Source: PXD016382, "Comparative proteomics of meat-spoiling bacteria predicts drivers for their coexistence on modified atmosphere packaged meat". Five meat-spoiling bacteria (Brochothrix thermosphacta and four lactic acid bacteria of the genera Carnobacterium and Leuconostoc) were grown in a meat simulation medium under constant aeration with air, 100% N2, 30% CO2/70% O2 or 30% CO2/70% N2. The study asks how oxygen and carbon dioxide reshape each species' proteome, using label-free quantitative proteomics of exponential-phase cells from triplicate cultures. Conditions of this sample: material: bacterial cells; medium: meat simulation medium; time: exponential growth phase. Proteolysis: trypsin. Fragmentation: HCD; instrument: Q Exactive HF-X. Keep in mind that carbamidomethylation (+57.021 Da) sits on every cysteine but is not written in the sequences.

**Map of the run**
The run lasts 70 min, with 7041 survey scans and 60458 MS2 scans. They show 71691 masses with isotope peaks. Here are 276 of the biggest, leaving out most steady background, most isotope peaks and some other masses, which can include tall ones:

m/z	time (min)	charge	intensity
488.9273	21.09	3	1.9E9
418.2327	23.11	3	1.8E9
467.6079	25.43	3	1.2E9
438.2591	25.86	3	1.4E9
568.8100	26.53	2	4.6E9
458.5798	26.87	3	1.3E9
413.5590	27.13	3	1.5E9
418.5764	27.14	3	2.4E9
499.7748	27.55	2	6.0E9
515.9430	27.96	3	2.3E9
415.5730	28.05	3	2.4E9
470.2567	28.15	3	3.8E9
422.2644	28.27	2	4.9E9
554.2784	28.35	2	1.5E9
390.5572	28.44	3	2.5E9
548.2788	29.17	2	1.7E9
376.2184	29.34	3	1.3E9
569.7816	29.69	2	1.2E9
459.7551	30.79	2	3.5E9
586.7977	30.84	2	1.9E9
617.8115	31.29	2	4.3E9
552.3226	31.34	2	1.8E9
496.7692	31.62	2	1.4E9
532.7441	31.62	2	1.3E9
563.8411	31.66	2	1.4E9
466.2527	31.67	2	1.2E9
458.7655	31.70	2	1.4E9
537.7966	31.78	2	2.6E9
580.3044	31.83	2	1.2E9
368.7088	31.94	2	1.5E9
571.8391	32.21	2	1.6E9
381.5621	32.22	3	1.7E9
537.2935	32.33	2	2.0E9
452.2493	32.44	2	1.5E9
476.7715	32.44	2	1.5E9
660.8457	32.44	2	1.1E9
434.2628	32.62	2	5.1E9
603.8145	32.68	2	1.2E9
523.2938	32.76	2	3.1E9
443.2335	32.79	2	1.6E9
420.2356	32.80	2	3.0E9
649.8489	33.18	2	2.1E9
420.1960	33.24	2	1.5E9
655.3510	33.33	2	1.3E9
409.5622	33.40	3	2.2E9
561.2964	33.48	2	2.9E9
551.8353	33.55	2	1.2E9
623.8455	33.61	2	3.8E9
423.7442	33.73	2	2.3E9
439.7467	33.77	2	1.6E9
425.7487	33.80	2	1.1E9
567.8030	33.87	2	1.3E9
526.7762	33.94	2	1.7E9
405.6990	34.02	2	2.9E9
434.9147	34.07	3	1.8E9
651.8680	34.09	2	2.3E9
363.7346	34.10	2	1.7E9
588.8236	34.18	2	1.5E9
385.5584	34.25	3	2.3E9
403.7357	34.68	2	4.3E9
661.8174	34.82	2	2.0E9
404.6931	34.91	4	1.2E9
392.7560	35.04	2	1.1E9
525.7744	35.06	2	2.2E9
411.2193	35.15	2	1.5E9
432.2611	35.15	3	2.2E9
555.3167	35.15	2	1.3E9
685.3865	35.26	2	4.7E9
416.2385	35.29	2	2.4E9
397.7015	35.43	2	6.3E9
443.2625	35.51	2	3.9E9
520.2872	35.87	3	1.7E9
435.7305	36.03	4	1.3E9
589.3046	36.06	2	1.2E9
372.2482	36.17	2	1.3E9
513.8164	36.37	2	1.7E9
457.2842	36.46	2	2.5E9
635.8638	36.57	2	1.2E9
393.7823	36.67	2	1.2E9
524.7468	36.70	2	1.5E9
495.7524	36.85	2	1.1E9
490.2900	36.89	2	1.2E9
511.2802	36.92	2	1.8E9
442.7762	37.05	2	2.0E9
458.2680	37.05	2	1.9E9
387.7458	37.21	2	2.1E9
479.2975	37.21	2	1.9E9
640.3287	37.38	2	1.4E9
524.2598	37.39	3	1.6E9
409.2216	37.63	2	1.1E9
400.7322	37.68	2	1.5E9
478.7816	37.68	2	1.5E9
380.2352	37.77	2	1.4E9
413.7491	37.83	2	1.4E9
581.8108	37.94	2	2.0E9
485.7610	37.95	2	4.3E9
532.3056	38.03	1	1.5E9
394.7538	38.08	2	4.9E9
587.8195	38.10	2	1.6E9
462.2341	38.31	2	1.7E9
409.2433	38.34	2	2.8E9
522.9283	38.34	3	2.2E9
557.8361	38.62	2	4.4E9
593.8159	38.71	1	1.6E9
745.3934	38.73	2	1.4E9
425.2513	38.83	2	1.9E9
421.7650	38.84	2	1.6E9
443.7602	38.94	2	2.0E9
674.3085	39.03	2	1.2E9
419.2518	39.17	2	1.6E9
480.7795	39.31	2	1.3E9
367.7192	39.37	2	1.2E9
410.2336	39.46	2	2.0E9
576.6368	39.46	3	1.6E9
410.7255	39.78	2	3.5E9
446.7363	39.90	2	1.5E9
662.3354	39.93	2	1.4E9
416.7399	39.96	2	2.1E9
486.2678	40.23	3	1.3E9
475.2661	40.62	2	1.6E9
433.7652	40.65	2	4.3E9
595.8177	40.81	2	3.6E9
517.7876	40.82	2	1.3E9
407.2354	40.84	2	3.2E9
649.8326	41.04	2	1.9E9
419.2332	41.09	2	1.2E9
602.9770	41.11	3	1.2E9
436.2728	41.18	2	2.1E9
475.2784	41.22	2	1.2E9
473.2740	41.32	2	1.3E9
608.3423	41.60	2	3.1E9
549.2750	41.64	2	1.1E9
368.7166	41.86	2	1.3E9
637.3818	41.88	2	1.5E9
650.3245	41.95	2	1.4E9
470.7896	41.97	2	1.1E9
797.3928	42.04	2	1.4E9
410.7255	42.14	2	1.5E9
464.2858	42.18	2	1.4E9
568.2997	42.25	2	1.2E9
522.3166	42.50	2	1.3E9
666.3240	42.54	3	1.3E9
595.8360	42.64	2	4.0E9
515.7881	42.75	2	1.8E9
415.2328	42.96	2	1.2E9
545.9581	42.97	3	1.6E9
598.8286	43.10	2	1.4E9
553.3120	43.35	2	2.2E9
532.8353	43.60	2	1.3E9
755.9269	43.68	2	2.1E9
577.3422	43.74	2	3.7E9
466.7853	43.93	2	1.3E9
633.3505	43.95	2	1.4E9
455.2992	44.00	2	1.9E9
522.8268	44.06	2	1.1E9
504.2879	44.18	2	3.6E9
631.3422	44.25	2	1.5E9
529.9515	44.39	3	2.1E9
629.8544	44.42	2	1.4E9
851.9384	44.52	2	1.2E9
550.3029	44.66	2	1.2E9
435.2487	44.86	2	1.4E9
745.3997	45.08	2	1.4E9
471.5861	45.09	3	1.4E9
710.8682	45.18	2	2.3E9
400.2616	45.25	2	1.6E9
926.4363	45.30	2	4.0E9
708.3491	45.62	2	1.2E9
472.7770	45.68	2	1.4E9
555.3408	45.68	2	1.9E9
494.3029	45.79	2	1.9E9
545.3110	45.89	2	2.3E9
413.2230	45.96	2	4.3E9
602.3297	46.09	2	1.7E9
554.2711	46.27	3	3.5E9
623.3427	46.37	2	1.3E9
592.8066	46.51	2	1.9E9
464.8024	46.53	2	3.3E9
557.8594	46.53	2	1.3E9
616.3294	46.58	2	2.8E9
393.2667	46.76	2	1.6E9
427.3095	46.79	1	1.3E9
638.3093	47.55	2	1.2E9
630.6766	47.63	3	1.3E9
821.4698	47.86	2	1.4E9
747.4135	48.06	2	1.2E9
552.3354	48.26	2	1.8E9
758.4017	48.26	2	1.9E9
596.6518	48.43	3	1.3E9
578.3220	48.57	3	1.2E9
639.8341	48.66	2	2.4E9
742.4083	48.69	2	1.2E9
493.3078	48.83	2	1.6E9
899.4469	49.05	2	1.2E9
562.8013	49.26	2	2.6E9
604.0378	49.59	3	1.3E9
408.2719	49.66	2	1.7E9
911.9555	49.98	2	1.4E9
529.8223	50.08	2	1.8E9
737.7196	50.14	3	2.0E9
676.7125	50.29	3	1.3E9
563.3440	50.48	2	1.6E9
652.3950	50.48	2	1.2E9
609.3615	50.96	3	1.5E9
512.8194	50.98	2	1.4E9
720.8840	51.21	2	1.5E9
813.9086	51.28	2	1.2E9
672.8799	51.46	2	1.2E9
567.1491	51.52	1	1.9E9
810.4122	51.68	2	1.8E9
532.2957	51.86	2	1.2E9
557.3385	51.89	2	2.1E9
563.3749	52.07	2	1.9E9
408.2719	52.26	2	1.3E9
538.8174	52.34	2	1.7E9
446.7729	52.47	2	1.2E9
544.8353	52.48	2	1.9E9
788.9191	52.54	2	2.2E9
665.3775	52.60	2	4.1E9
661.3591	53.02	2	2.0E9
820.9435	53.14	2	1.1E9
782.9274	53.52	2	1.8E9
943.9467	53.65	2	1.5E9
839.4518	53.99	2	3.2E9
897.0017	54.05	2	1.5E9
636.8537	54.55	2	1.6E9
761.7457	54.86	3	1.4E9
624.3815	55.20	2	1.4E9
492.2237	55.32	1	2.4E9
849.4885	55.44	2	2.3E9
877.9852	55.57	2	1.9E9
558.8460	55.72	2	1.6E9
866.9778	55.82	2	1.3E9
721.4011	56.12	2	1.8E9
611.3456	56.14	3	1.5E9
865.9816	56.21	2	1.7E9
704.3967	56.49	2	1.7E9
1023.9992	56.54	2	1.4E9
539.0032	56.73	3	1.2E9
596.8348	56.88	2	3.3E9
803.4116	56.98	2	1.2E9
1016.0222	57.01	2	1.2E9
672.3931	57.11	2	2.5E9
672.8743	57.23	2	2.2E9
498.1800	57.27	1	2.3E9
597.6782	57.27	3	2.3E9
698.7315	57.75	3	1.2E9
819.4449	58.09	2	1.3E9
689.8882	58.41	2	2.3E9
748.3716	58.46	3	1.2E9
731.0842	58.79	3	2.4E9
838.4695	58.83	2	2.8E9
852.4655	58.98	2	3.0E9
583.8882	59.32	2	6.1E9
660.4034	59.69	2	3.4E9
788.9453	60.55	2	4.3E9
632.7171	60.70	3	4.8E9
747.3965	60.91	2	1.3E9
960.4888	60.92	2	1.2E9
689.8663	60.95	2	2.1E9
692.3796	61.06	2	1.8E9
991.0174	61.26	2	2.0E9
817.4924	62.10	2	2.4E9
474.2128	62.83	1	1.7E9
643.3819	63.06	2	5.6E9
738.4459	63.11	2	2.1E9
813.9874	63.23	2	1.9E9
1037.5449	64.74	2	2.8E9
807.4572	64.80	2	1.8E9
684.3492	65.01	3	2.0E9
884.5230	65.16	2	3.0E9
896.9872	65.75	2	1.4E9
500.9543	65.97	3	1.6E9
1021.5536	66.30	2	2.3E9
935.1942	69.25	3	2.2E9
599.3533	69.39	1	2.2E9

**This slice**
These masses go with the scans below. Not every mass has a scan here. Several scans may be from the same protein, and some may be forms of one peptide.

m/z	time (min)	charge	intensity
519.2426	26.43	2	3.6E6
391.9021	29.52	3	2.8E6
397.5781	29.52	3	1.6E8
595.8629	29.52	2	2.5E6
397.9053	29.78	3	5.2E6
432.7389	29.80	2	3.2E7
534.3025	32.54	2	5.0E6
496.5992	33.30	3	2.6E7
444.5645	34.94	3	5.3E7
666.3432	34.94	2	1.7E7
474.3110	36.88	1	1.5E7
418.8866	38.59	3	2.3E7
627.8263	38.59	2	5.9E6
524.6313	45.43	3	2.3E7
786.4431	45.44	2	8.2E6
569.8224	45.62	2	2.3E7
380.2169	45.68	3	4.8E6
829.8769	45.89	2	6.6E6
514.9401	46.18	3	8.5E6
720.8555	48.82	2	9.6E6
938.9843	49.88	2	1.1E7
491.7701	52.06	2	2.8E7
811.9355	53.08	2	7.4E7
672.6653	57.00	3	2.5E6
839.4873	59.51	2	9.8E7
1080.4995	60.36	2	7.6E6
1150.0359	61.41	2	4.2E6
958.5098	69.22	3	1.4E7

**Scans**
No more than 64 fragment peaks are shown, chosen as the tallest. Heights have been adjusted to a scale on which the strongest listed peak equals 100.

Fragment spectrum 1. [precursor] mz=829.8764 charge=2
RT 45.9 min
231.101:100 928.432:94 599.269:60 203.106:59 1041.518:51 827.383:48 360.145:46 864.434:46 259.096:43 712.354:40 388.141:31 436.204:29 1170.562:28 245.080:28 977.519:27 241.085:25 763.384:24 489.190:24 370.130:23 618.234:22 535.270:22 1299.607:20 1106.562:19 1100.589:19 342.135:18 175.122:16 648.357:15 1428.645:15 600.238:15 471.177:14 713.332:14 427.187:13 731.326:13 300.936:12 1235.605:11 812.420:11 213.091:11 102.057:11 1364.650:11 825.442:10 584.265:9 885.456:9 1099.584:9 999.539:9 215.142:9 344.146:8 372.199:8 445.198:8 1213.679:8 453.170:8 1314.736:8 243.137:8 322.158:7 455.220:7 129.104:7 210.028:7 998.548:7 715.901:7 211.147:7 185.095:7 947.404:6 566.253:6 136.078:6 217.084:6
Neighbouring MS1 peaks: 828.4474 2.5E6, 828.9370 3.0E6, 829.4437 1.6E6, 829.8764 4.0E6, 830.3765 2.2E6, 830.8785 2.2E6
Peak identities: 175.122 is y1 | 322.158 is y2 | 436.204 is y3 | 599.269 is y4 | 712.354 is y5 | 827.383 is y6 | 928.432 is y7 | 1041.518 is y8 | 1170.562 is y9 | 1299.607 is y10 | 1428.645 is y11 | 231.101 is b2 | 360.145 is b3 | 489.190 is b4 | 618.234 is b5 | 731.326 is b6 | 947.404 is b8 | 535.270 is y4-CH4SO | 648.357 is y5-CH4SO | 763.384 is y6-CH4SO | 864.434 is y7-CH4SO | 977.519 is y8-CH4SO | 1106.562 is y9-CH4SO | 1235.605 is y10-CH4SO | 1364.650 is y11-CH4SO | 213.091 is b2-H2O | 342.135 is b3-H2O | 471.177 is b4-H2O | 203.106 is a2 | 215.142 is internal LT | 217.084 is internal TD | 241.085 is internal EE-H2O | 243.137 is internal EL | 259.096 is internal EE | 370.130 is internal EEE-H2O | 388.141 is internal EEE | 102.057 is E immonium | 136.078 is Y immonium
Candidates, best first:
1) TEEEELTDIYNM(+15.99)R - secure

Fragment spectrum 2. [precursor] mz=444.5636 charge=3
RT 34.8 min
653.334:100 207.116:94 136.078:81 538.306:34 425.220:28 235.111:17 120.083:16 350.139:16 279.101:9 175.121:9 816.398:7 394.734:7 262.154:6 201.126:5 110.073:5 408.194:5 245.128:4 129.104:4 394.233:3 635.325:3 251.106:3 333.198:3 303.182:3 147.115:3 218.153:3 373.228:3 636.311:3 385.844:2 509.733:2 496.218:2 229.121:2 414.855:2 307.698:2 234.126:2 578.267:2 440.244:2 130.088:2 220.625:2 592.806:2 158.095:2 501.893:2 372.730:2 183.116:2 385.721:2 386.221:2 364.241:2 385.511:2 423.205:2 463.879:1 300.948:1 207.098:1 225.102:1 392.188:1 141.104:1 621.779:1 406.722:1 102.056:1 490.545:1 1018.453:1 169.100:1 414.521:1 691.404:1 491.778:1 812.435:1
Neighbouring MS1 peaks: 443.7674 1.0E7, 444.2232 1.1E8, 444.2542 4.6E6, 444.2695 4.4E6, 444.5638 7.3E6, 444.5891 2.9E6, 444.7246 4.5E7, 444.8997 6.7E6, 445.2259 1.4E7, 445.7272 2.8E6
Peak identities: 147.115 is y1 | 218.153 is y2 | 812.435 is y7 | 406.722 is y7++ | 491.778 is y9++ | 592.806 is y11++ | 235.111 is b2 | 350.139 is b3 | 129.104 is y1-H2O | 130.088 is y1-NH3 | 201.126 is y2-NH3 | 207.116 is a2 | 423.205 is internal DGLH | 102.056 is E immonium | 110.073 is H immonium | 120.083 is F immonium
Candidates, best first:
1) FSDGLHQSLEAK - secure

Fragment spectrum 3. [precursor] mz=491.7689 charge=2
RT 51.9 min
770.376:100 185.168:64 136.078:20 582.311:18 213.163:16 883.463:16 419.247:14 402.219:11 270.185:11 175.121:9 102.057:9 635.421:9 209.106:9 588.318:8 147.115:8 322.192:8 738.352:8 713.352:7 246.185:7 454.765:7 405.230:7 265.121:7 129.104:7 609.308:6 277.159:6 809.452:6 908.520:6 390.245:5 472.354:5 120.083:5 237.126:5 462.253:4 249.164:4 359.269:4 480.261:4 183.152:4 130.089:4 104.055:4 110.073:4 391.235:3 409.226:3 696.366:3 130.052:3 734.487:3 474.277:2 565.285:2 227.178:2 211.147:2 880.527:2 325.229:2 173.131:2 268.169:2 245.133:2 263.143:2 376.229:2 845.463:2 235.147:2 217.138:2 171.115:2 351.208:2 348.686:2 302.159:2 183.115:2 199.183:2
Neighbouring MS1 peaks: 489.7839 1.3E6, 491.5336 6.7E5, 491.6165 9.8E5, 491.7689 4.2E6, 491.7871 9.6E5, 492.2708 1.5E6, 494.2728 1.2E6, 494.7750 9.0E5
Peak identities: 175.121 is y1 | 322.192 is y2 | 419.247 is y3 | 582.311 is y4 | 713.352 is y5 | 770.376 is y6 | 883.463 is y7 | 213.163 is b2 | 270.185 is b3 | 402.219 is y3-NH3 | 565.285 is y4-NH3 | 185.168 is a2 | 171.115 is internal LG | 217.138 is internal PF-CO | 245.133 is internal PF | 302.159 is internal LGM | 104.055 is M immonium | 120.083 is F immonium | 136.078 is Y immonium
Candidates, best first:
1) VLGMYPFR - secure
Probably mixed in: AHLSAEEVYLLVK, 3+, precursor 491.28. Ions: 147.115 is y1 | 209.106 is b2 | 246.185 is y2 | 359.269 is y3 | 409.226 is b4 | 472.354 is y4 | 480.261 is b5 | 609.308 is b6 | 635.421 is y5 | 734.487 is y6 | 738.352 is b7

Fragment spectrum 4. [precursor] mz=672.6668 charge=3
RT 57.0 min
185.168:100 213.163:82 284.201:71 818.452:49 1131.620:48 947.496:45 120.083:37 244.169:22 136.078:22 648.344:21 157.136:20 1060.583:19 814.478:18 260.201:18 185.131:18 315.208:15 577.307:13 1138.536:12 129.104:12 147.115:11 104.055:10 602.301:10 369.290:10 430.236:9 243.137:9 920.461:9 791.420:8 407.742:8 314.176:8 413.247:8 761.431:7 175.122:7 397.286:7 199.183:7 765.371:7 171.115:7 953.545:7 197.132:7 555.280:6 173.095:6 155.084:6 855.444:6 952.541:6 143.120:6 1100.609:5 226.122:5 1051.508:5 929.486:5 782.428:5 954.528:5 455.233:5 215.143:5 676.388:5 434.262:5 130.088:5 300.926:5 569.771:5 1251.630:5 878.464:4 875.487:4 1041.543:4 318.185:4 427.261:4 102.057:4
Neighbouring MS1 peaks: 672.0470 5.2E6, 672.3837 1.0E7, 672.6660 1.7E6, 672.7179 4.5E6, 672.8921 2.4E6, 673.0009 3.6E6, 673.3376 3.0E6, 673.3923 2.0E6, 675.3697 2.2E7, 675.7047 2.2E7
Peak identities: 175.122 is y1 | 434.262 is y3 | 676.388 is y5 | 791.420 is y6 | 920.461 is y7 | 1051.508 is y8 | 1138.536 is y9 | 569.771 is y9++ | 1251.630 is y10 | 155.084 is b2 | 226.122 is b3 | 455.233 is b5 | 602.301 is b6 | 765.371 is b7 | 878.464 is b8 | 102.057 is E immonium | 104.055 is M immonium | 120.083 is F immonium | 136.078 is Y immonium
Candidates, best first:
1) PGATQFYLSMEDELMKR - secure

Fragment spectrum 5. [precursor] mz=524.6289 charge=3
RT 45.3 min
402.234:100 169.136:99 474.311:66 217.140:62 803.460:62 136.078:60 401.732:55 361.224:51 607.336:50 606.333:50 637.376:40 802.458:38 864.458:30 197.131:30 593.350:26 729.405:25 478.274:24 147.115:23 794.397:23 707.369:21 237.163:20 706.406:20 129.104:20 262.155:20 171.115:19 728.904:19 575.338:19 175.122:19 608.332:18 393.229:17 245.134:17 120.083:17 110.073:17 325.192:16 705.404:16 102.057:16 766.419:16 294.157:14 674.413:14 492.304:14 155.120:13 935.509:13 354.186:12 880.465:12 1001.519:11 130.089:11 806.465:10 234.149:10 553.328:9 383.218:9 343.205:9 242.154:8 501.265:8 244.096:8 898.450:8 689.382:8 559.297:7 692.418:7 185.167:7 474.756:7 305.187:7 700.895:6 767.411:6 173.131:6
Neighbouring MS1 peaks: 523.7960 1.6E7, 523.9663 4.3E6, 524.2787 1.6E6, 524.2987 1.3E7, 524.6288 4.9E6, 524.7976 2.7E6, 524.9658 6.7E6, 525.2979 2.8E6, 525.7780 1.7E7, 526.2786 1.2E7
Peak identities: 175.122 is y1 | 262.155 is y2 | 361.224 is y3 | 474.311 is y4 | 637.376 is y5 | 766.419 is y6 | 880.465 is y7 | 294.157 is b3 | 393.229 is b4 | 492.304 is b5 | 593.350 is b6 | 692.418 is b7 | 806.465 is b8 | 935.509 is b9 | 606.333 is b11++ | 575.338 is b6-H2O | 674.413 is b7-H2O | 129.104 is a2 | 102.057 is E immonium | 110.073 is H immonium | 136.078 is Y immonium
Candidates, best first:
1) GVHVVTVNEYLVSR - secure
Probably mixed in: IGALTIHPEAYVASK, 3+, precursor 523.97. Ions: 147.115 is y1 | 171.115 is b2 | 234.149 is y2 | 242.154 is b3 | 305.187 is y3 | 864.458 is y8 | 1001.519 is y9

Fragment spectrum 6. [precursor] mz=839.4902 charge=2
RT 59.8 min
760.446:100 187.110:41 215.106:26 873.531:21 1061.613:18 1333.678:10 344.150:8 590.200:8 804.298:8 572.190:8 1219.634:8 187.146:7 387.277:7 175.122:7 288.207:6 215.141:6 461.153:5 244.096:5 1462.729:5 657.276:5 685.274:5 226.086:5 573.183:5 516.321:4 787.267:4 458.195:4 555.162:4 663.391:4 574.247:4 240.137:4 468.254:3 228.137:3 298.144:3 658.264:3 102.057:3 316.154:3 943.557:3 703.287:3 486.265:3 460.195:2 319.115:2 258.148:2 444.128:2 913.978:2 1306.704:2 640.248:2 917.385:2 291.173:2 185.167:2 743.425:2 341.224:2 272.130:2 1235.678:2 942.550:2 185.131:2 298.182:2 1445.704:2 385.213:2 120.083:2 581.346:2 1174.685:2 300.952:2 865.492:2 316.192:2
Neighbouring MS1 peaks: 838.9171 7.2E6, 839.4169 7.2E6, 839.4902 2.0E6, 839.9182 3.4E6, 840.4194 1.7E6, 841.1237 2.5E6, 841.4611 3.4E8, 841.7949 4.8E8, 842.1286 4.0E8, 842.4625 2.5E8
Peak identities: 291.173 is y3 | 865.492 is y8 | 1061.613 is y10 | 1174.685 is y11 | 215.141 is b2 | 316.192 is b3 | 187.110 is y2-NH3 | 298.182 is b3-H2O | 385.213 is b4-H2O | 486.265 is b5-H2O | 187.146 is a2
Candidates, best first:
1) TLTSTLPVYLNALSGK - probable

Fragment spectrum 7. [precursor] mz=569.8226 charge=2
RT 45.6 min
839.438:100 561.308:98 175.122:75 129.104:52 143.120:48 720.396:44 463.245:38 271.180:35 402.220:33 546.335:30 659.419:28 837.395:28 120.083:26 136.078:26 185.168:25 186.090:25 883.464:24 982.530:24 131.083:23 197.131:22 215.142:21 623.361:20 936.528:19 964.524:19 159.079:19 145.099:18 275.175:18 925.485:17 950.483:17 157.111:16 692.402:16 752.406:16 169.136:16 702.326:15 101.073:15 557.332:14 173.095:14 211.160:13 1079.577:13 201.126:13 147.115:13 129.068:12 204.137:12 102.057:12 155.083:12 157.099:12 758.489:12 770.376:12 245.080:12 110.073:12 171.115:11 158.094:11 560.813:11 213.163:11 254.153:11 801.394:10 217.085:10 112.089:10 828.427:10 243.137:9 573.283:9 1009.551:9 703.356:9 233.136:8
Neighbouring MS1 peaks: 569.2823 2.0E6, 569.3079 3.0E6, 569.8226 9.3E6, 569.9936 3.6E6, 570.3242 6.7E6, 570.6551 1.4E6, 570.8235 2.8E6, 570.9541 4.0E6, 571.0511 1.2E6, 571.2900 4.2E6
Relative to scan 3, the neutral mass is about 156.11 Da heavier. The peaks in common include scan 3's y1, y6 and y7.
Peak identities: 175.122 is y1 | 770.376 is y6 | 883.464 is y7 | 982.530 is y8 | 557.332 is b5 | 720.396 is b6 | 964.524 is b8 | 157.111 is y1-H2O | 158.094 is y1-NH3 | 402.220 is y3-NH3 | 692.402 is a6 | 936.528 is a8 | 560.813 is prec-H2O++ | 561.308 is prec-NH3++ | 112.089 is R-NH3 immonium | 120.083 is F immonium | 136.078 is Y immonium
Candidates, best first:
1) RVLGMYPFR - secure
Probably mixed in: GAGISETFTVR, 2+, precursor 569.31. Ions: 129.068 is b2 | 186.090 is b3 | 623.361 is y5 | 752.406 is y6 | 839.438 is y7 | 1009.551 is y9

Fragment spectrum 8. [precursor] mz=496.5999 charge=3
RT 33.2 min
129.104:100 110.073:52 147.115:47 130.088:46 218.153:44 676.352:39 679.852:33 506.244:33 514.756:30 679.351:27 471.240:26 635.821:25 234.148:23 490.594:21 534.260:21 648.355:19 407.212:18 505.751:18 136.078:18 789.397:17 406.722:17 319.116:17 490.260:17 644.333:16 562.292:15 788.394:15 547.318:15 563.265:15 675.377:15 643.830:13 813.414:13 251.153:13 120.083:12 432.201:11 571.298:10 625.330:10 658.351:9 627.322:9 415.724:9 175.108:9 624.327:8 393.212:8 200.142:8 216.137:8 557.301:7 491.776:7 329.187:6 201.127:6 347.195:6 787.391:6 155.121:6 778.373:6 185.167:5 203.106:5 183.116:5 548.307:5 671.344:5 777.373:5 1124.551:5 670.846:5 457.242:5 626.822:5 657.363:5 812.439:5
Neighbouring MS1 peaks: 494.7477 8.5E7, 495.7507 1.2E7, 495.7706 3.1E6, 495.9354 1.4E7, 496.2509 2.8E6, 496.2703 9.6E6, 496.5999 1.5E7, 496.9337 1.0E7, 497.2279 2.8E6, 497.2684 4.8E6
Relative to scan 2, this peptide measures about 156.11 Da heavier. Recurring here: that scan's y1, y2, y7, y7++ and y9++. Moved by the same mass: that scan's b3 to 506.244 (b4 here).
Peak identities: 147.115 is y1 | 218.153 is y2 | 347.195 is y3 | 547.318 is y5 | 675.377 is y6 | 812.439 is y7 | 406.722 is y7++ | 491.776 is y9++ | 506.244 is b4 | 563.265 is b5 | 676.352 is b6 | 813.414 is b7 | 407.212 is b7++ | 471.240 is b8++ | 514.756 is b9++ | 571.298 is b10++ | 635.821 is b11++ | 671.344 is b12++ | 129.104 is y1-H2O | 130.088 is y1-NH3 | 200.142 is y2-H2O | 201.127 is y2-NH3 | 329.187 is y3-H2O | 657.363 is y6-H2O | 658.351 is y6-NH3 | 505.751 is b9-H2O++ | 562.292 is b10-H2O++ | 626.822 is b11-H2O++ | 648.355 is a6 | 490.594 is prec-H2O+++ | 251.153 is internal LH | 110.073 is H immonium | 120.083 is F immonium
Candidates, best first:
1) RFSDGLHQSLEAK - secure

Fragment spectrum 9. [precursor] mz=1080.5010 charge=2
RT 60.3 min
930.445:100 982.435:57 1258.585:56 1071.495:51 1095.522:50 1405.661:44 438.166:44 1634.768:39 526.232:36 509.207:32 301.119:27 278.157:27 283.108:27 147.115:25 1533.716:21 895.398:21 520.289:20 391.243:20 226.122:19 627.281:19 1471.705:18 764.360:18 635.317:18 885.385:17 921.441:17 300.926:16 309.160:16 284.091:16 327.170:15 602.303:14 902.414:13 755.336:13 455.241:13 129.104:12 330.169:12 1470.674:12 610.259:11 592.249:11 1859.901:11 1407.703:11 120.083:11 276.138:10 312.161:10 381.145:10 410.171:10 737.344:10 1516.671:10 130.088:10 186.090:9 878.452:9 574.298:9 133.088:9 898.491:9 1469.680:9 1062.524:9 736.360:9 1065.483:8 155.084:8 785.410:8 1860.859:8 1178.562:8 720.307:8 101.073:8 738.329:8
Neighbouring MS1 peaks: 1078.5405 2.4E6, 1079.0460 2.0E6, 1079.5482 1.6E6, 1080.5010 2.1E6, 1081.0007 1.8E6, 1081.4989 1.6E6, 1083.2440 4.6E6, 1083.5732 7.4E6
Peak identities: 147.115 is y1 | 278.157 is y2 | 391.243 is y3 | 520.289 is y4 | 635.317 is y5 | 764.360 is y6 | 895.398 is y7 | 982.435 is y8 | 1095.522 is y9 | 1258.585 is y10 | 1405.661 is y11 | 1533.716 is y12 | 1634.768 is y13 | 930.445 is y16++ | 186.090 is b2 | 301.119 is b3 | 526.232 is b6 | 627.281 is b7 | 755.336 is b8 | 902.414 is b9 | 1065.483 is b10 | 1178.562 is b11 | 129.104 is y1-H2O | 130.088 is y1-NH3 | 921.441 is y16-H2O++ | 283.108 is b3-H2O | 284.091 is b3-NH3 | 381.145 is b4-NH3 | 438.166 is b5-NH3 | 509.207 is b6-NH3 | 610.259 is b7-NH3 | 885.385 is b9-NH3 | 101.073 is a1 | 1071.495 is prec-H2O++ | 155.084 is internal PG | 226.122 is internal PGA | 276.138 is internal QF | 327.170 is internal PGAT | 602.303 is internal PGATQF | 120.083 is F immonium
Candidates, best first:
1) QGDPGATQFYLSMEDELMK - secure

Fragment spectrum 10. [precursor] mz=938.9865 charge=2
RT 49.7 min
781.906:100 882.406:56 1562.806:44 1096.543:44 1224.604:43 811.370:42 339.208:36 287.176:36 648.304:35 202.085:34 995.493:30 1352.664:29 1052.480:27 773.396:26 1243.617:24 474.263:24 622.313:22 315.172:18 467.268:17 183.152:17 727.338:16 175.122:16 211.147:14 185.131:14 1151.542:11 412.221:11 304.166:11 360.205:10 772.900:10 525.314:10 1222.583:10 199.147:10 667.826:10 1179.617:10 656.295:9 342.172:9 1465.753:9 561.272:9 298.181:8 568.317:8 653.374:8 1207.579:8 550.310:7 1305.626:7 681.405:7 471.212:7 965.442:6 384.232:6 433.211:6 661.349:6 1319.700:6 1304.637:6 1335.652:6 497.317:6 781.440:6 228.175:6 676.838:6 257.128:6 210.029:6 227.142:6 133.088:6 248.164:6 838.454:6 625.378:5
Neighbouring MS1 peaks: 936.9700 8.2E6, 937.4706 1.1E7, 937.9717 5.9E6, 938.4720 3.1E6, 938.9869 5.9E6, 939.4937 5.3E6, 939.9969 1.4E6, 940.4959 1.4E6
Peak identities: 175.122 is y1 | 304.166 is y2 | 433.211 is y3 | 561.272 is y4 | 648.304 is y5 | 811.370 is y6 | 882.406 is y7 | 995.493 is y8 | 1096.543 is y9 | 1224.604 is y10 | 1352.664 is y11 | 676.838 is y11++ | 1465.753 is y12 | 1562.806 is y13 | 781.906 is y13++ | 838.454 is y14++ | 202.085 is b3 | 315.172 is b4 | 412.221 is b5 | 525.314 is b6 | 653.374 is b7 | 781.440 is b8 | 1207.579 is y10-NH3 | 667.826 is y11-H2O++ | 772.900 is y13-H2O++ | 773.396 is y13-NH3++ | 287.176 is a4 | 384.232 is a5 | 497.317 is a6 | 625.378 is a7 | 183.152 is internal LP-CO | 185.131 is internal LA | 211.147 is internal LP | 257.128 is internal QQ | 339.208 is internal PLQ | 467.268 is internal PLQQ | 568.317 is internal PLQQT | 681.405 is internal PLQQTL
Candidates, best first:
1) SGGLPLQQTLAYSQEER - secure

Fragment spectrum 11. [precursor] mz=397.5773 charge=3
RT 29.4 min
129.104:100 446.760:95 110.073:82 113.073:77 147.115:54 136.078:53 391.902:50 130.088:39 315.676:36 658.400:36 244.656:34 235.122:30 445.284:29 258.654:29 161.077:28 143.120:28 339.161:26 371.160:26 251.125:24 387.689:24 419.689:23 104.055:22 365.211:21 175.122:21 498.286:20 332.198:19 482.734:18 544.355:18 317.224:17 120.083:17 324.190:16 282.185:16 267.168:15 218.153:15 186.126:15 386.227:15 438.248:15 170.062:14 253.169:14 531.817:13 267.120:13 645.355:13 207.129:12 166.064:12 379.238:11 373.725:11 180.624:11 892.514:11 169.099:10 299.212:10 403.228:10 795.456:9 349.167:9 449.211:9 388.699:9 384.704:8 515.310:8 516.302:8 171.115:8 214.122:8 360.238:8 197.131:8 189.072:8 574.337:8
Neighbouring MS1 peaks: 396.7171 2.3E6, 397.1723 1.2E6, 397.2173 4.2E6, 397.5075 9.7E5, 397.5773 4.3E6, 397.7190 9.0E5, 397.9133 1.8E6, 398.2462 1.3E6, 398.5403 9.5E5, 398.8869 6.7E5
Peak identities: 147.115 is y1 | 218.153 is y2 | 332.198 is y3 | 445.284 is y4 | 544.355 is y5 | 658.400 is y6 | 795.456 is y7 | 892.514 is y8 | 446.760 is y8++ | 531.817 is y10++ | 186.126 is b2 | 299.212 is b3 | 267.168 is b5++ | 324.190 is b6++ | 373.725 is b7++ | 129.104 is y1-H2O | 130.088 is y1-NH3 | 438.248 is y8-NH3++ | 169.099 is b2-NH3 | 282.185 is b3-NH3 | 379.238 is b4-NH3 | 516.302 is b5-NH3 | 258.654 is b5-NH3++ | 315.676 is b6-NH3++ | 365.211 is b7-NH3++ | 391.902 is prec-NH3+++ | 143.120 is internal GI-CO | 171.115 is internal GI | 207.129 is internal PH-CO | 214.122 is internal NV | 235.122 is internal PH | 349.167 is internal PHN | 110.073 is H immonium
Candidates, best first:
1) KGIPHNVLNAK - secure

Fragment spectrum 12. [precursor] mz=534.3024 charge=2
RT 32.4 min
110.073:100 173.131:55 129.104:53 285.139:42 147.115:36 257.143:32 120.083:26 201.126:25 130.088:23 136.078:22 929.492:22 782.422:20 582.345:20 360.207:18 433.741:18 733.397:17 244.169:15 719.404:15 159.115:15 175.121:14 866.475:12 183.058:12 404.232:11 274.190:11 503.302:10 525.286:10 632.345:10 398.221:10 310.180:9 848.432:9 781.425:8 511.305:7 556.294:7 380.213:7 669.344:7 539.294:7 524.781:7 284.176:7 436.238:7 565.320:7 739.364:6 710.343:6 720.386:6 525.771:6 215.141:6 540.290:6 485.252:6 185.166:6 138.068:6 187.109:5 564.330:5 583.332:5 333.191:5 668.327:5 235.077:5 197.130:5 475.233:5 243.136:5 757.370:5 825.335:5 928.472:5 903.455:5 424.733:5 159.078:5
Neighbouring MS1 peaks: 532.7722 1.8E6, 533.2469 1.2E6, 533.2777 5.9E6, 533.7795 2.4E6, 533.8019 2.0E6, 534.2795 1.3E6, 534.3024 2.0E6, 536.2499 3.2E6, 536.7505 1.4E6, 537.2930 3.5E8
Peak identities: 147.115 is y1 | 284.176 is y2 | 398.221 is y3 | 511.305 is y4 | 582.345 is y5 | 719.404 is y6 | 360.207 is y6++ | 866.475 is y7 | 433.741 is y7++ | 201.126 is b2 | 556.294 is b5 | 129.104 is y1-H2O | 130.088 is y1-NH3 | 565.320 is y5-NH3 | 903.455 is b8-NH3 | 173.131 is a2 | 525.286 is prec-NH3++ | 257.143 is internal FH-CO | 285.139 is internal FH | 436.238 is internal HALN | 110.073 is H immonium | 120.083 is F immonium
Candidates, best first:
1) SIFHALNHK isolated at M+1 - secure

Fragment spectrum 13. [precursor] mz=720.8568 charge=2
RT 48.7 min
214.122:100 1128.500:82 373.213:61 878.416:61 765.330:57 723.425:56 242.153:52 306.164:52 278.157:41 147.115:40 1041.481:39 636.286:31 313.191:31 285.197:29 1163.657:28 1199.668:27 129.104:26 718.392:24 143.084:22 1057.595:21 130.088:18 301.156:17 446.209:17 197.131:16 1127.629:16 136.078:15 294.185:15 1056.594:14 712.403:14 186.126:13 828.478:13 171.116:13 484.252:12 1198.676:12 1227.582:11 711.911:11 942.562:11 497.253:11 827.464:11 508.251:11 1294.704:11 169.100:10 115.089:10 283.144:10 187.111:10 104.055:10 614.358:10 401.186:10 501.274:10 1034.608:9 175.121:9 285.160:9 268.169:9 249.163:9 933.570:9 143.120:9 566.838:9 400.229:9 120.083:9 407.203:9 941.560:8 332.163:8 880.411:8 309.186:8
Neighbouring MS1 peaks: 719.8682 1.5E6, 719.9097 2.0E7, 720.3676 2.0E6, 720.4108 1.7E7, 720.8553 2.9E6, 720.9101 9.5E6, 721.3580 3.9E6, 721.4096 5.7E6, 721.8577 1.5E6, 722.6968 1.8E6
Peak identities: 175.121 is y1 | 306.164 is y2 | 636.286 is y5 | 765.330 is y6 | 878.416 is y7 | 1041.481 is y8 | 1227.582 is y10 | 214.122 is b3 | 313.191 is b4 | 400.229 is b5 | 186.126 is a3 | 285.197 is a4 | 104.055 is M immonium | 136.078 is Y immonium
Candidates, best first:
1) GGVVSYLETNDMR - secure
Probably mixed in: AAVAADLNVLQPEK, 2+, precursor 719.91. Ions: 143.084 is b2 | 147.115 is y1 | 242.153 is b3 | 373.213 is y3 | 501.274 is y4 | 614.358 is y5 | 1163.657 is b12

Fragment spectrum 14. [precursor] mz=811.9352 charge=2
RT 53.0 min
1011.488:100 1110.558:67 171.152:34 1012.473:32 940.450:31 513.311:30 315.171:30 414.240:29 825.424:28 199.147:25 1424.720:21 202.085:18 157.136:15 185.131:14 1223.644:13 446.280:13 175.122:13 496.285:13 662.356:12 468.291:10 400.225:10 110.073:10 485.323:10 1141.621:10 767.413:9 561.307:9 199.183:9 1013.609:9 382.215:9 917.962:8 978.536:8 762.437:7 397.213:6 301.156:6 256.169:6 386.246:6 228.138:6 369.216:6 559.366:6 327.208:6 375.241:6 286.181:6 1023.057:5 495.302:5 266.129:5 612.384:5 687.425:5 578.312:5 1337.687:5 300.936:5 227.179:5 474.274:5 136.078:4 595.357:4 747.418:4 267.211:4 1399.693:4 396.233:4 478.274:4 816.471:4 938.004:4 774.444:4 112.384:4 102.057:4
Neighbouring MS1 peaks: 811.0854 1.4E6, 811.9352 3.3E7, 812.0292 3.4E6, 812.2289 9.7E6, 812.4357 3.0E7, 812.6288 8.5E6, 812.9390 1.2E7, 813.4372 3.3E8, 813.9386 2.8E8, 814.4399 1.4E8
Peak identities: 175.122 is y1 | 474.274 is y4 | 561.307 is y5 | 662.356 is y6 | 825.424 is y7 | 940.450 is y8 | 1011.488 is y9 | 1110.558 is y10 | 1223.644 is y11 | 1337.687 is y12 | 1424.720 is y13 | 199.147 is b2 | 286.181 is b3 | 400.225 is b4 | 513.311 is b5 | 612.384 is b6 | 382.215 is b4-H2O | 495.302 is b5-H2O | 496.285 is b5-NH3 | 595.357 is b6-NH3 | 171.152 is a2 | 202.085 is internal SN | 228.138 is internal NL | 301.156 is internal VSN | 315.171 is internal SNL | 327.208 is internal NLV | 414.240 is internal VSNL | 102.057 is E immonium | 136.078 is Y immonium
Candidates, best first:
1) VVSNLVADYTSGLER - secure

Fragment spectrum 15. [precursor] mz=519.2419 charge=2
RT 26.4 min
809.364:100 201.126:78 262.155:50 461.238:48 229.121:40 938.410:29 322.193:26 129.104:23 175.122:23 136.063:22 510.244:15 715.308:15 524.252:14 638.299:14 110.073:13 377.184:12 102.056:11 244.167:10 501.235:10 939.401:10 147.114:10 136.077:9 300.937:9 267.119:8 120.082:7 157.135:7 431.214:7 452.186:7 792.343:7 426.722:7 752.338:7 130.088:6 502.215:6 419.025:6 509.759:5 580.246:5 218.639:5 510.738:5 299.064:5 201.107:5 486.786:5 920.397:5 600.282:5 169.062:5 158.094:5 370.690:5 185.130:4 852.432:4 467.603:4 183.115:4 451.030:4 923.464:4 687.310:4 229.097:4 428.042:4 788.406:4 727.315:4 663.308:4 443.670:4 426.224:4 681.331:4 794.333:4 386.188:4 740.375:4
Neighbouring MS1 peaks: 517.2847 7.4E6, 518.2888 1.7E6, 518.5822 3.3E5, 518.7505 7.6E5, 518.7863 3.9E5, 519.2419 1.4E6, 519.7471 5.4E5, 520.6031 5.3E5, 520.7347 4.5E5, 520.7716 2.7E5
Peak identities: 175.122 is y1 | 262.155 is y2 | 377.184 is y3 | 524.252 is y4 | 638.299 is y5 | 752.338 is y6 | 809.364 is y7 | 938.410 is y8 | 229.121 is b2 | 158.094 is y1-NH3 | 792.343 is y7-NH3 | 920.397 is y8-H2O | 201.126 is a2 | 510.244 is prec-H2O++ | 229.097 is internal NN | 102.056 is E immonium | 120.082 is F immonium
Candidates, best first:
1) VEGNNFDSR - secure

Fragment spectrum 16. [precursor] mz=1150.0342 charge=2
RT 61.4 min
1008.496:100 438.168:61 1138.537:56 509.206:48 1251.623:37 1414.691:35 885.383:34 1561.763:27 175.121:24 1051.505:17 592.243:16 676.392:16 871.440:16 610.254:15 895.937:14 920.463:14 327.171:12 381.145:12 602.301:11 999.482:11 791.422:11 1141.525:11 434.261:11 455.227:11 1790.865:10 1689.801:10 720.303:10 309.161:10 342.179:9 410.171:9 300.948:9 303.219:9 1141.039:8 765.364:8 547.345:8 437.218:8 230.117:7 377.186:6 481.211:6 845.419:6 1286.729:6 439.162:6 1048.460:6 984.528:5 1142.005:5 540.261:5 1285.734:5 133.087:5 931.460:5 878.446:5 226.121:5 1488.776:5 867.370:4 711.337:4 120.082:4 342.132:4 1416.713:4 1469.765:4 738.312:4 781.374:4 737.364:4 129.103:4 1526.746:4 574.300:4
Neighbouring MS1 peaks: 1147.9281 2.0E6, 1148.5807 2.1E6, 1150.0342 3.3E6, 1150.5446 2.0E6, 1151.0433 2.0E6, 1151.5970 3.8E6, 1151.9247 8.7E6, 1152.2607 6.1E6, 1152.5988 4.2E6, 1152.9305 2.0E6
Against scan 4, this peptide measures about 283.08 Da heavier. The peaks in common include scan 4's y1, y3, y5, y6, y7, y8, y9 and y10. Shifted by that mass: that scan's b2 to 438.168 (b5 here), b3 to 509.206 (b6 here), b5 to 738.312 (b8 here), b6 to 885.383 (b9 here), b7 to 1048.460 (b10 here).
Peak identities: 175.121 is y1 | 303.219 is y2 | 434.261 is y3 | 547.345 is y4 | 676.392 is y5 | 791.422 is y6 | 920.463 is y7 | 1051.505 is y8 | 1138.537 is y9 | 1251.623 is y10 | 1414.691 is y11 | 1561.763 is y12 | 781.374 is y12++ | 1689.801 is y13 | 845.419 is y13++ | 1790.865 is y14 | 895.937 is y14++ | 931.460 is y15++ | 1008.496 is y17++ | 381.145 is b4 | 438.168 is b5 | 509.206 is b6 | 610.254 is b7 | 738.312 is b8 | 885.383 is b9 | 1048.460 is b10 | 999.482 is y17-H2O++ | 592.243 is b7-H2O | 720.303 is b8-H2O | 867.370 is b9-H2O | 410.171 is a5 | 481.211 is a6 | 1141.039 is prec-H2O++ | 1141.525 is prec-NH3++ | 226.121 is internal PGA | 230.117 is internal TQ | 327.171 is internal PGAT | 377.186 is internal TQF | 602.301 is internal PGATQF | 120.082 is F immonium
Candidates, best first:
1) (-17.03)-QGDPGATQFYLSMEDELMKR - secure

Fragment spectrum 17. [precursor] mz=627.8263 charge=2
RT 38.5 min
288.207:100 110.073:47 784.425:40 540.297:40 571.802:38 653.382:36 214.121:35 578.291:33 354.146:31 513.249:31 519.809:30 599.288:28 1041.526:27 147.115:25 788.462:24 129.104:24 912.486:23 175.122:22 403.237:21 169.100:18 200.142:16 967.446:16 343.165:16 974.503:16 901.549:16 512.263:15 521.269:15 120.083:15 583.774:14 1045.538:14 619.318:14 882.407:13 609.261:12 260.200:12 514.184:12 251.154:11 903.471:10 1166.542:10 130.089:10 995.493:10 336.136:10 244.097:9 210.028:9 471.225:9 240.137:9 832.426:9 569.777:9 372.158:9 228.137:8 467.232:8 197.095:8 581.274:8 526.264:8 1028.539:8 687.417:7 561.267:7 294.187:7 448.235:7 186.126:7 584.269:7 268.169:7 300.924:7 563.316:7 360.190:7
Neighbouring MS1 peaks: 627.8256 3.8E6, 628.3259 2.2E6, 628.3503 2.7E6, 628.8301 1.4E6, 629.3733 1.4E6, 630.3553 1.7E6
Peak identities: 175.122 is y1 | 288.207 is y2 | 403.237 is y3 | 540.297 is y4 | 653.382 is y5 | 784.425 is y6 | 912.486 is y7 | 1041.526 is y8 | 521.269 is y8++ | 578.291 is y9++ | 214.121 is b2 | 343.165 is b3 | 471.225 is b4 | 967.446 is b8 | 448.235 is y7-NH3++ | 512.263 is y8-H2O++ | 569.777 is y9-NH3++ | 197.095 is b2-NH3 | 186.126 is a2 | 619.318 is prec-NH3++ | 244.097 is internal NE | 251.154 is internal LH | 354.146 is internal NEQ-H2O | 372.158 is internal NEQ | 110.073 is H immonium
Candidates, best first:
1) VNEQMLHDLR - secure
Probably mixed in: IPAAADENSLVR, 2+, precursor 628.35. Ions: 832.426 is y7 | 903.471 is y8 | 974.503 is y9 | 1045.538 is y10

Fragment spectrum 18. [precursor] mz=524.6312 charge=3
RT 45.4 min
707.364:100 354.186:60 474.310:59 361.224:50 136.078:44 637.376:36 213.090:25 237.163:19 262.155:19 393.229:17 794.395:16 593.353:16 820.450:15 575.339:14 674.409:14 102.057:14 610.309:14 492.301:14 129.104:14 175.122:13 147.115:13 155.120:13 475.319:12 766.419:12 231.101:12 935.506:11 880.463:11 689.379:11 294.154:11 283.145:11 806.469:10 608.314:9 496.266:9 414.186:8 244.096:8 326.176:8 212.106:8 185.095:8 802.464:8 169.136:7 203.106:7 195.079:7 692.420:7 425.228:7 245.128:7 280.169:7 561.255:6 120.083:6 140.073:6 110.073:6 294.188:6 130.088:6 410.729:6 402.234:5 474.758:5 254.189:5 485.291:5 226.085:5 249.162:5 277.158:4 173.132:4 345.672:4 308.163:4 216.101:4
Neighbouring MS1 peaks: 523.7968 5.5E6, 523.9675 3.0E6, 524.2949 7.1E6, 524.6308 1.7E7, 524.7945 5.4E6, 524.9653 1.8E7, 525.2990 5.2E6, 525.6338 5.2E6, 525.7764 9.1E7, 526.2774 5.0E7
The same precursor as scan 5 and at about the same time. Shared peaks include scan 5's b9, y1, y2, y3, y4, y5, y6 and y7.
Peak identities: 175.122 is y1 | 262.155 is y2 | 361.224 is y3 | 474.310 is y4 | 637.376 is y5 | 766.419 is y6 | 880.463 is y7 | 393.229 is b4 | 492.301 is b5 | 593.353 is b6 | 692.420 is b7 | 806.469 is b8 | 935.506 is b9 | 245.128 is y2-NH3 | 575.339 is b6-H2O | 674.409 is b7-H2O | 129.104 is a2 | 102.057 is E immonium | 110.073 is H immonium | 136.078 is Y immonium
Candidates, best first:
1) GVHVVTVNEYLVSR - secure

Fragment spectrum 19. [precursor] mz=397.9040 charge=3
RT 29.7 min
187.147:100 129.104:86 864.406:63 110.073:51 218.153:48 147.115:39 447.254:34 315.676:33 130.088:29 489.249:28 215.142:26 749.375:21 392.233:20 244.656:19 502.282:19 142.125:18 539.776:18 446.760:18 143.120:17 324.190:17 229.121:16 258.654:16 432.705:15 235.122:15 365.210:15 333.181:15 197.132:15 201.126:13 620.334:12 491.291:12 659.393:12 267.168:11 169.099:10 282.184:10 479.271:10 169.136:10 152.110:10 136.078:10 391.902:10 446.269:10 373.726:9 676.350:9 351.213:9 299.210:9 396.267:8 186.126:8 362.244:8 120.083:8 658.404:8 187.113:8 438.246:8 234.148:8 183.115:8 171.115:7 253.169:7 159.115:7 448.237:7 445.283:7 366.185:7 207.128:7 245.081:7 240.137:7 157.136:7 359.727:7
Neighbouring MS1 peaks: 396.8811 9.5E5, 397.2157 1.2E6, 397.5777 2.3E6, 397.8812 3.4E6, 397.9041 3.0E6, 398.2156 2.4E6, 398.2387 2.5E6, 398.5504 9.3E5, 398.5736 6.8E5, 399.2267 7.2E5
Compared with scan 11, the neutral mass is about 0.98 Da heavier. Recurring here: scan 11's b2, b3, b5++, b6++, b7++, y1 and y2. Moved by the same mass, divided by the ion's charge: scan 11's y3 to 333.181, y4 to 446.269, y6 to 659.393, y8++ to 447.254.
Peak identities: 147.115 is y1 | 218.153 is y2 | 333.181 is y3 | 446.269 is y4 | 659.393 is y6 | 447.254 is y8++ | 186.126 is b2 | 299.210 is b3 | 396.267 is b4 | 267.168 is b5++ | 324.190 is b6++ | 373.726 is b7++ | 129.104 is y1-H2O | 130.088 is y1-NH3 | 201.126 is y2-NH3 | 169.099 is b2-NH3 | 282.184 is b3-NH3 | 258.654 is b5-NH3++ | 315.676 is b6-NH3++ | 365.210 is b7-NH3++ | 479.271 is b9-NH3++ | 391.902 is prec-H2O+++ | 392.233 is prec-NH3+++ | 448.237 is internal PHNV | 676.350 is internal PHNVLN(+0.98) | 110.073 is H immonium
Candidates, best first:
1) KGIPHNVLN(+0.98)AK - secure

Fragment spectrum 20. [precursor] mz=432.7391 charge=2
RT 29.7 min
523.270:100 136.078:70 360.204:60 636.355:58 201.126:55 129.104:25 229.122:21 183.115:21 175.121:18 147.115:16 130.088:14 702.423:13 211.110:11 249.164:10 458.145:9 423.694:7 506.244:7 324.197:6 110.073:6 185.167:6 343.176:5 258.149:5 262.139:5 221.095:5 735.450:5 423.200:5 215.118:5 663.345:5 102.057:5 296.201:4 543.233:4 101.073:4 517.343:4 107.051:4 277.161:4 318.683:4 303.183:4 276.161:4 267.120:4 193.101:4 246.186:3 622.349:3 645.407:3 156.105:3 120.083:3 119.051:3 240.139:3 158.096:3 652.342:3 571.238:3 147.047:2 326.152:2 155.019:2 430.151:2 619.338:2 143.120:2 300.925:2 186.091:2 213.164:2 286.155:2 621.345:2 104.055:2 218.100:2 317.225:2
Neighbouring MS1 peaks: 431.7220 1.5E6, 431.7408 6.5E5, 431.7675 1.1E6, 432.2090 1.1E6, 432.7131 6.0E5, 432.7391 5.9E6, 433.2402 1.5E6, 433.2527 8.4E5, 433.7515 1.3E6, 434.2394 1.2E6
Peak identities: 175.121 is y1 | 303.183 is y2 | 360.204 is y3 | 523.270 is y4 | 262.139 is y4++ | 636.355 is y5 | 318.683 is y5++ | 229.122 is b2 | 158.096 is y1-NH3 | 286.155 is y2-NH3 | 343.176 is y3-NH3 | 506.244 is y4-NH3 | 211.110 is b2-H2O | 324.197 is b3-H2O | 102.057 is a1 | 201.126 is a2 | 185.167 is internal VI-CO | 186.091 is internal GQ | 193.101 is internal YG-CO | 213.164 is internal VI | 221.095 is internal YG | 249.164 is internal IY-CO | 277.161 is internal IY | 101.073 is Q immonium | 136.078 is Y immonium
Candidates, best first:
1) EVIYGQR - secure

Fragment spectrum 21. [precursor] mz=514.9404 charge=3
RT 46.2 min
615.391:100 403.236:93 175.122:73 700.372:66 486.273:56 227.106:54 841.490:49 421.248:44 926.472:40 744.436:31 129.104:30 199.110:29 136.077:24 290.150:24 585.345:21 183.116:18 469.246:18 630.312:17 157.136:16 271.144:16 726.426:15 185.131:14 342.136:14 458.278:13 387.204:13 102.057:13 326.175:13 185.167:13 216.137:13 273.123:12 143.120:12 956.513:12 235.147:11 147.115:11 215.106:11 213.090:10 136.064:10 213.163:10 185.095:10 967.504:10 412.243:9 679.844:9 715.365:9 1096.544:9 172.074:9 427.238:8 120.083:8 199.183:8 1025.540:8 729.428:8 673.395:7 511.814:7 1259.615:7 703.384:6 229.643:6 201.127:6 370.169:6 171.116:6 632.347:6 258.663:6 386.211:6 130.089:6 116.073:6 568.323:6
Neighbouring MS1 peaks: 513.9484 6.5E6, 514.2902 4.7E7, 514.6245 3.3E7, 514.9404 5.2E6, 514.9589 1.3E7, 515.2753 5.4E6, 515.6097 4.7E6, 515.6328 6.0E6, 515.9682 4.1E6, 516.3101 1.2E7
Peak identities: 147.115 is y1 | 967.504 is y8 | 1096.544 is y9 | 1259.615 is y10 | 630.312 is y10++ | 679.844 is y11++ | 715.365 is y12++ | 185.131 is b2 | 129.104 is y1-H2O | 130.089 is y1-NH3 | 486.273 is b9-H2O++ | 157.136 is a2 | 102.057 is E immonium | 120.083 is F immonium | 136.077 is Y immonium
Candidates, best first:
1) IAVYEGDKLMFEK - secure
Probably mixed in: SKGNVVDPEVLIDR, 3+, precursor 514.29. Ions: 175.122 is y1 | 216.137 is b2 | 290.150 is y2 | 387.204 is b4 | 403.236 is y3 | 585.345 is b6 | 615.391 is y5 | 700.372 is b7 | 744.436 is y6 | 841.490 is y7 | 926.472 is b9 | 956.513 is y8 | 1025.540 is b10

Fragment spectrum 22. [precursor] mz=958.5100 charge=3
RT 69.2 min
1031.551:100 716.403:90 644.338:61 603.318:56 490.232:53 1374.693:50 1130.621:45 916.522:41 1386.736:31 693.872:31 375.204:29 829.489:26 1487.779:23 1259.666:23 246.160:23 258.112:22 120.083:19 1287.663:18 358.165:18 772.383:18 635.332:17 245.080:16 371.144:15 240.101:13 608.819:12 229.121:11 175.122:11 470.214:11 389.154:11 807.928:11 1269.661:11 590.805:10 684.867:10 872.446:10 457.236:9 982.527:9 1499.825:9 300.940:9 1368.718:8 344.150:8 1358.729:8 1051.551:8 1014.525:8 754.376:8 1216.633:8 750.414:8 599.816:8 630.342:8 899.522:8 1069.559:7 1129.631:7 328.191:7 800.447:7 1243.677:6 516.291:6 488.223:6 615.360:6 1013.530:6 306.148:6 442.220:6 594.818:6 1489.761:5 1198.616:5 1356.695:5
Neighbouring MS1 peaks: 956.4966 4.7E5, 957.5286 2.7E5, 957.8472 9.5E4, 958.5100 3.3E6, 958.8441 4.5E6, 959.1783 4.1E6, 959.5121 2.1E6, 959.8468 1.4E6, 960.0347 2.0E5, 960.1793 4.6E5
Peak identities: 175.122 is y1 | 246.160 is y2 | 375.204 is y3 | 490.232 is y4 | 603.318 is y5 | 716.403 is y6 | 829.489 is y7 | 916.522 is y8 | 1031.551 is y9 | 1130.621 is y10 | 1259.666 is y11 | 1374.693 is y12 | 1487.779 is y13 | 258.112 is b2 | 389.154 is b3 | 488.223 is b4 | 772.383 is b6 | 982.527 is b8 | 1069.559 is b9 | 1216.633 is b10 | 608.819 is b10++ | 1287.663 is b11 | 644.338 is b11++ | 1386.736 is b12 | 693.872 is b12++ | 1499.825 is b13 | 750.414 is b13++ | 807.928 is b14++ | 872.446 is b15++ | 1013.530 is y9-H2O | 1014.525 is y9-NH3 | 240.101 is b2-H2O | 371.144 is b3-H2O | 470.214 is b4-H2O | 754.376 is b6-H2O | 1198.616 is b10-H2O | 599.816 is b10-H2O++ | 1269.661 is b11-H2O | 635.332 is b11-H2O++ | 1368.718 is b12-H2O | 684.867 is b12-H2O++ | 229.121 is internal ID | 245.080 is internal DE | 306.148 is internal SFA | 328.191 is internal VID | 344.150 is internal DEV | 358.165 is internal IDE | 457.236 is internal VIDE | 516.291 is internal PLSFA | 615.360 is internal PLSFAV | 120.083 is F immonium
Candidates, best first:
1) EQMVQRPLSFAVIDEVDSILIDEAR - secure

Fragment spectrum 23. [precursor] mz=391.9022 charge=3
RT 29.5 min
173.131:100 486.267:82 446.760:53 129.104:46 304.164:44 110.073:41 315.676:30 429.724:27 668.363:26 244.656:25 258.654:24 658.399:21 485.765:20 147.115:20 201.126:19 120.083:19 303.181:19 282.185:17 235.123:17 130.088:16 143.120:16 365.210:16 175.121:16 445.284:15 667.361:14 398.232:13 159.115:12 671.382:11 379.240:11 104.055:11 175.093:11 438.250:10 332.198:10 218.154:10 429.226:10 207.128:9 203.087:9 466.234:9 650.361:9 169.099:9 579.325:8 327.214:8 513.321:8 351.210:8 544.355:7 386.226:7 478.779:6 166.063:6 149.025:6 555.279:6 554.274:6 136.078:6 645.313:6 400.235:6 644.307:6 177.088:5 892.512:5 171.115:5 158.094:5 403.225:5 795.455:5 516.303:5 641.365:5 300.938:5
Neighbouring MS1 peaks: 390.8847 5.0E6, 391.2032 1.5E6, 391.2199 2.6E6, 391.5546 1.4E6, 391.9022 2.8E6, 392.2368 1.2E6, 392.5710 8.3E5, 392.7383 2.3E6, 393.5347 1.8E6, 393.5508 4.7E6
Peak identities: nothing assigned
Candidates, best first: unknown

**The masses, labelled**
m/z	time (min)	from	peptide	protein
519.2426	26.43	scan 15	VEGNNFDSR	secA
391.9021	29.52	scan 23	no label	-
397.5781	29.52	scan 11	KGIPHNVLNAK	secA
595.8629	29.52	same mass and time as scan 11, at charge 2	KGIPHNVLNAK	secA
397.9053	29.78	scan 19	KGIPHNVLN(+0.98)AK	secA
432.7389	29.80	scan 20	EVIYGQR	secA
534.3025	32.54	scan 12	SIFHALNHK isolated at M+1	buk
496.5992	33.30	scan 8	RFSDGLHQSLEAK	secA
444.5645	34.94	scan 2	FSDGLHQSLEAK	secA
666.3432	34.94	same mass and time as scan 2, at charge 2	FSDGLHQSLEAK	secA
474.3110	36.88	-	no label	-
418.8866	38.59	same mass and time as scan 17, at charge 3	VNEQMLHDLR	buk
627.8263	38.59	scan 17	VNEQMLHDLR	buk
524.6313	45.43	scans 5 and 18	GVHVVTVNEYLVSR	secA
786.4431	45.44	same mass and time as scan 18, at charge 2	GVHVVTVNEYLVSR	secA
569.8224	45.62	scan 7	RVLGMYPFR	secA
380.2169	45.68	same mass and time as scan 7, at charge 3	RVLGMYPFR	secA
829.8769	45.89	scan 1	TEEEELTDIYNM(+15.99)R	secA
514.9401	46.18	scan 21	IAVYEGDKLMFEK	buk
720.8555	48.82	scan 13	GGVVSYLETNDMR	buk
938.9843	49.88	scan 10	SGGLPLQQTLAYSQEER	buk
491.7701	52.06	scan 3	VLGMYPFR	secA
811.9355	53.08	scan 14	VVSNLVADYTSGLER	secA
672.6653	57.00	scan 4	PGATQFYLSMEDELMKR	secA
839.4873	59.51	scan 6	TLTSTLPVYLNALSGK	secA
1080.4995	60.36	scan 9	QGDPGATQFYLSMEDELMK	secA
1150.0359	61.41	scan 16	(-17.03)-QGDPGATQFYLSMEDELMKR	secA
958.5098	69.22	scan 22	EQMVQRPLSFAVIDEVDSILIDEAR	secA

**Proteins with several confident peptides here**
- Scans 1, 2, 3, 4, 5, 6, 7, 8, 9, 11, 14, 15, 16, 18, 19, 20 and 22: 15 peptides of Protein translocase subunit SecA (secA, A0A1D2LTI2). These scans cover residues 75-83, 107-136, 194-218, 327-339, 375-387, 451-461, 528-547, 583-591, 606-612 and 633-647 of its 836 residues.
- Scans 10, 12, 13, 17 and 21: 5 peptides of Probable butyrate kinase (buk, A0A1D2L7A5). These scans cover residues 17-29, 89-98, 152-160, 216-232 and 246-258 of its 363 residues.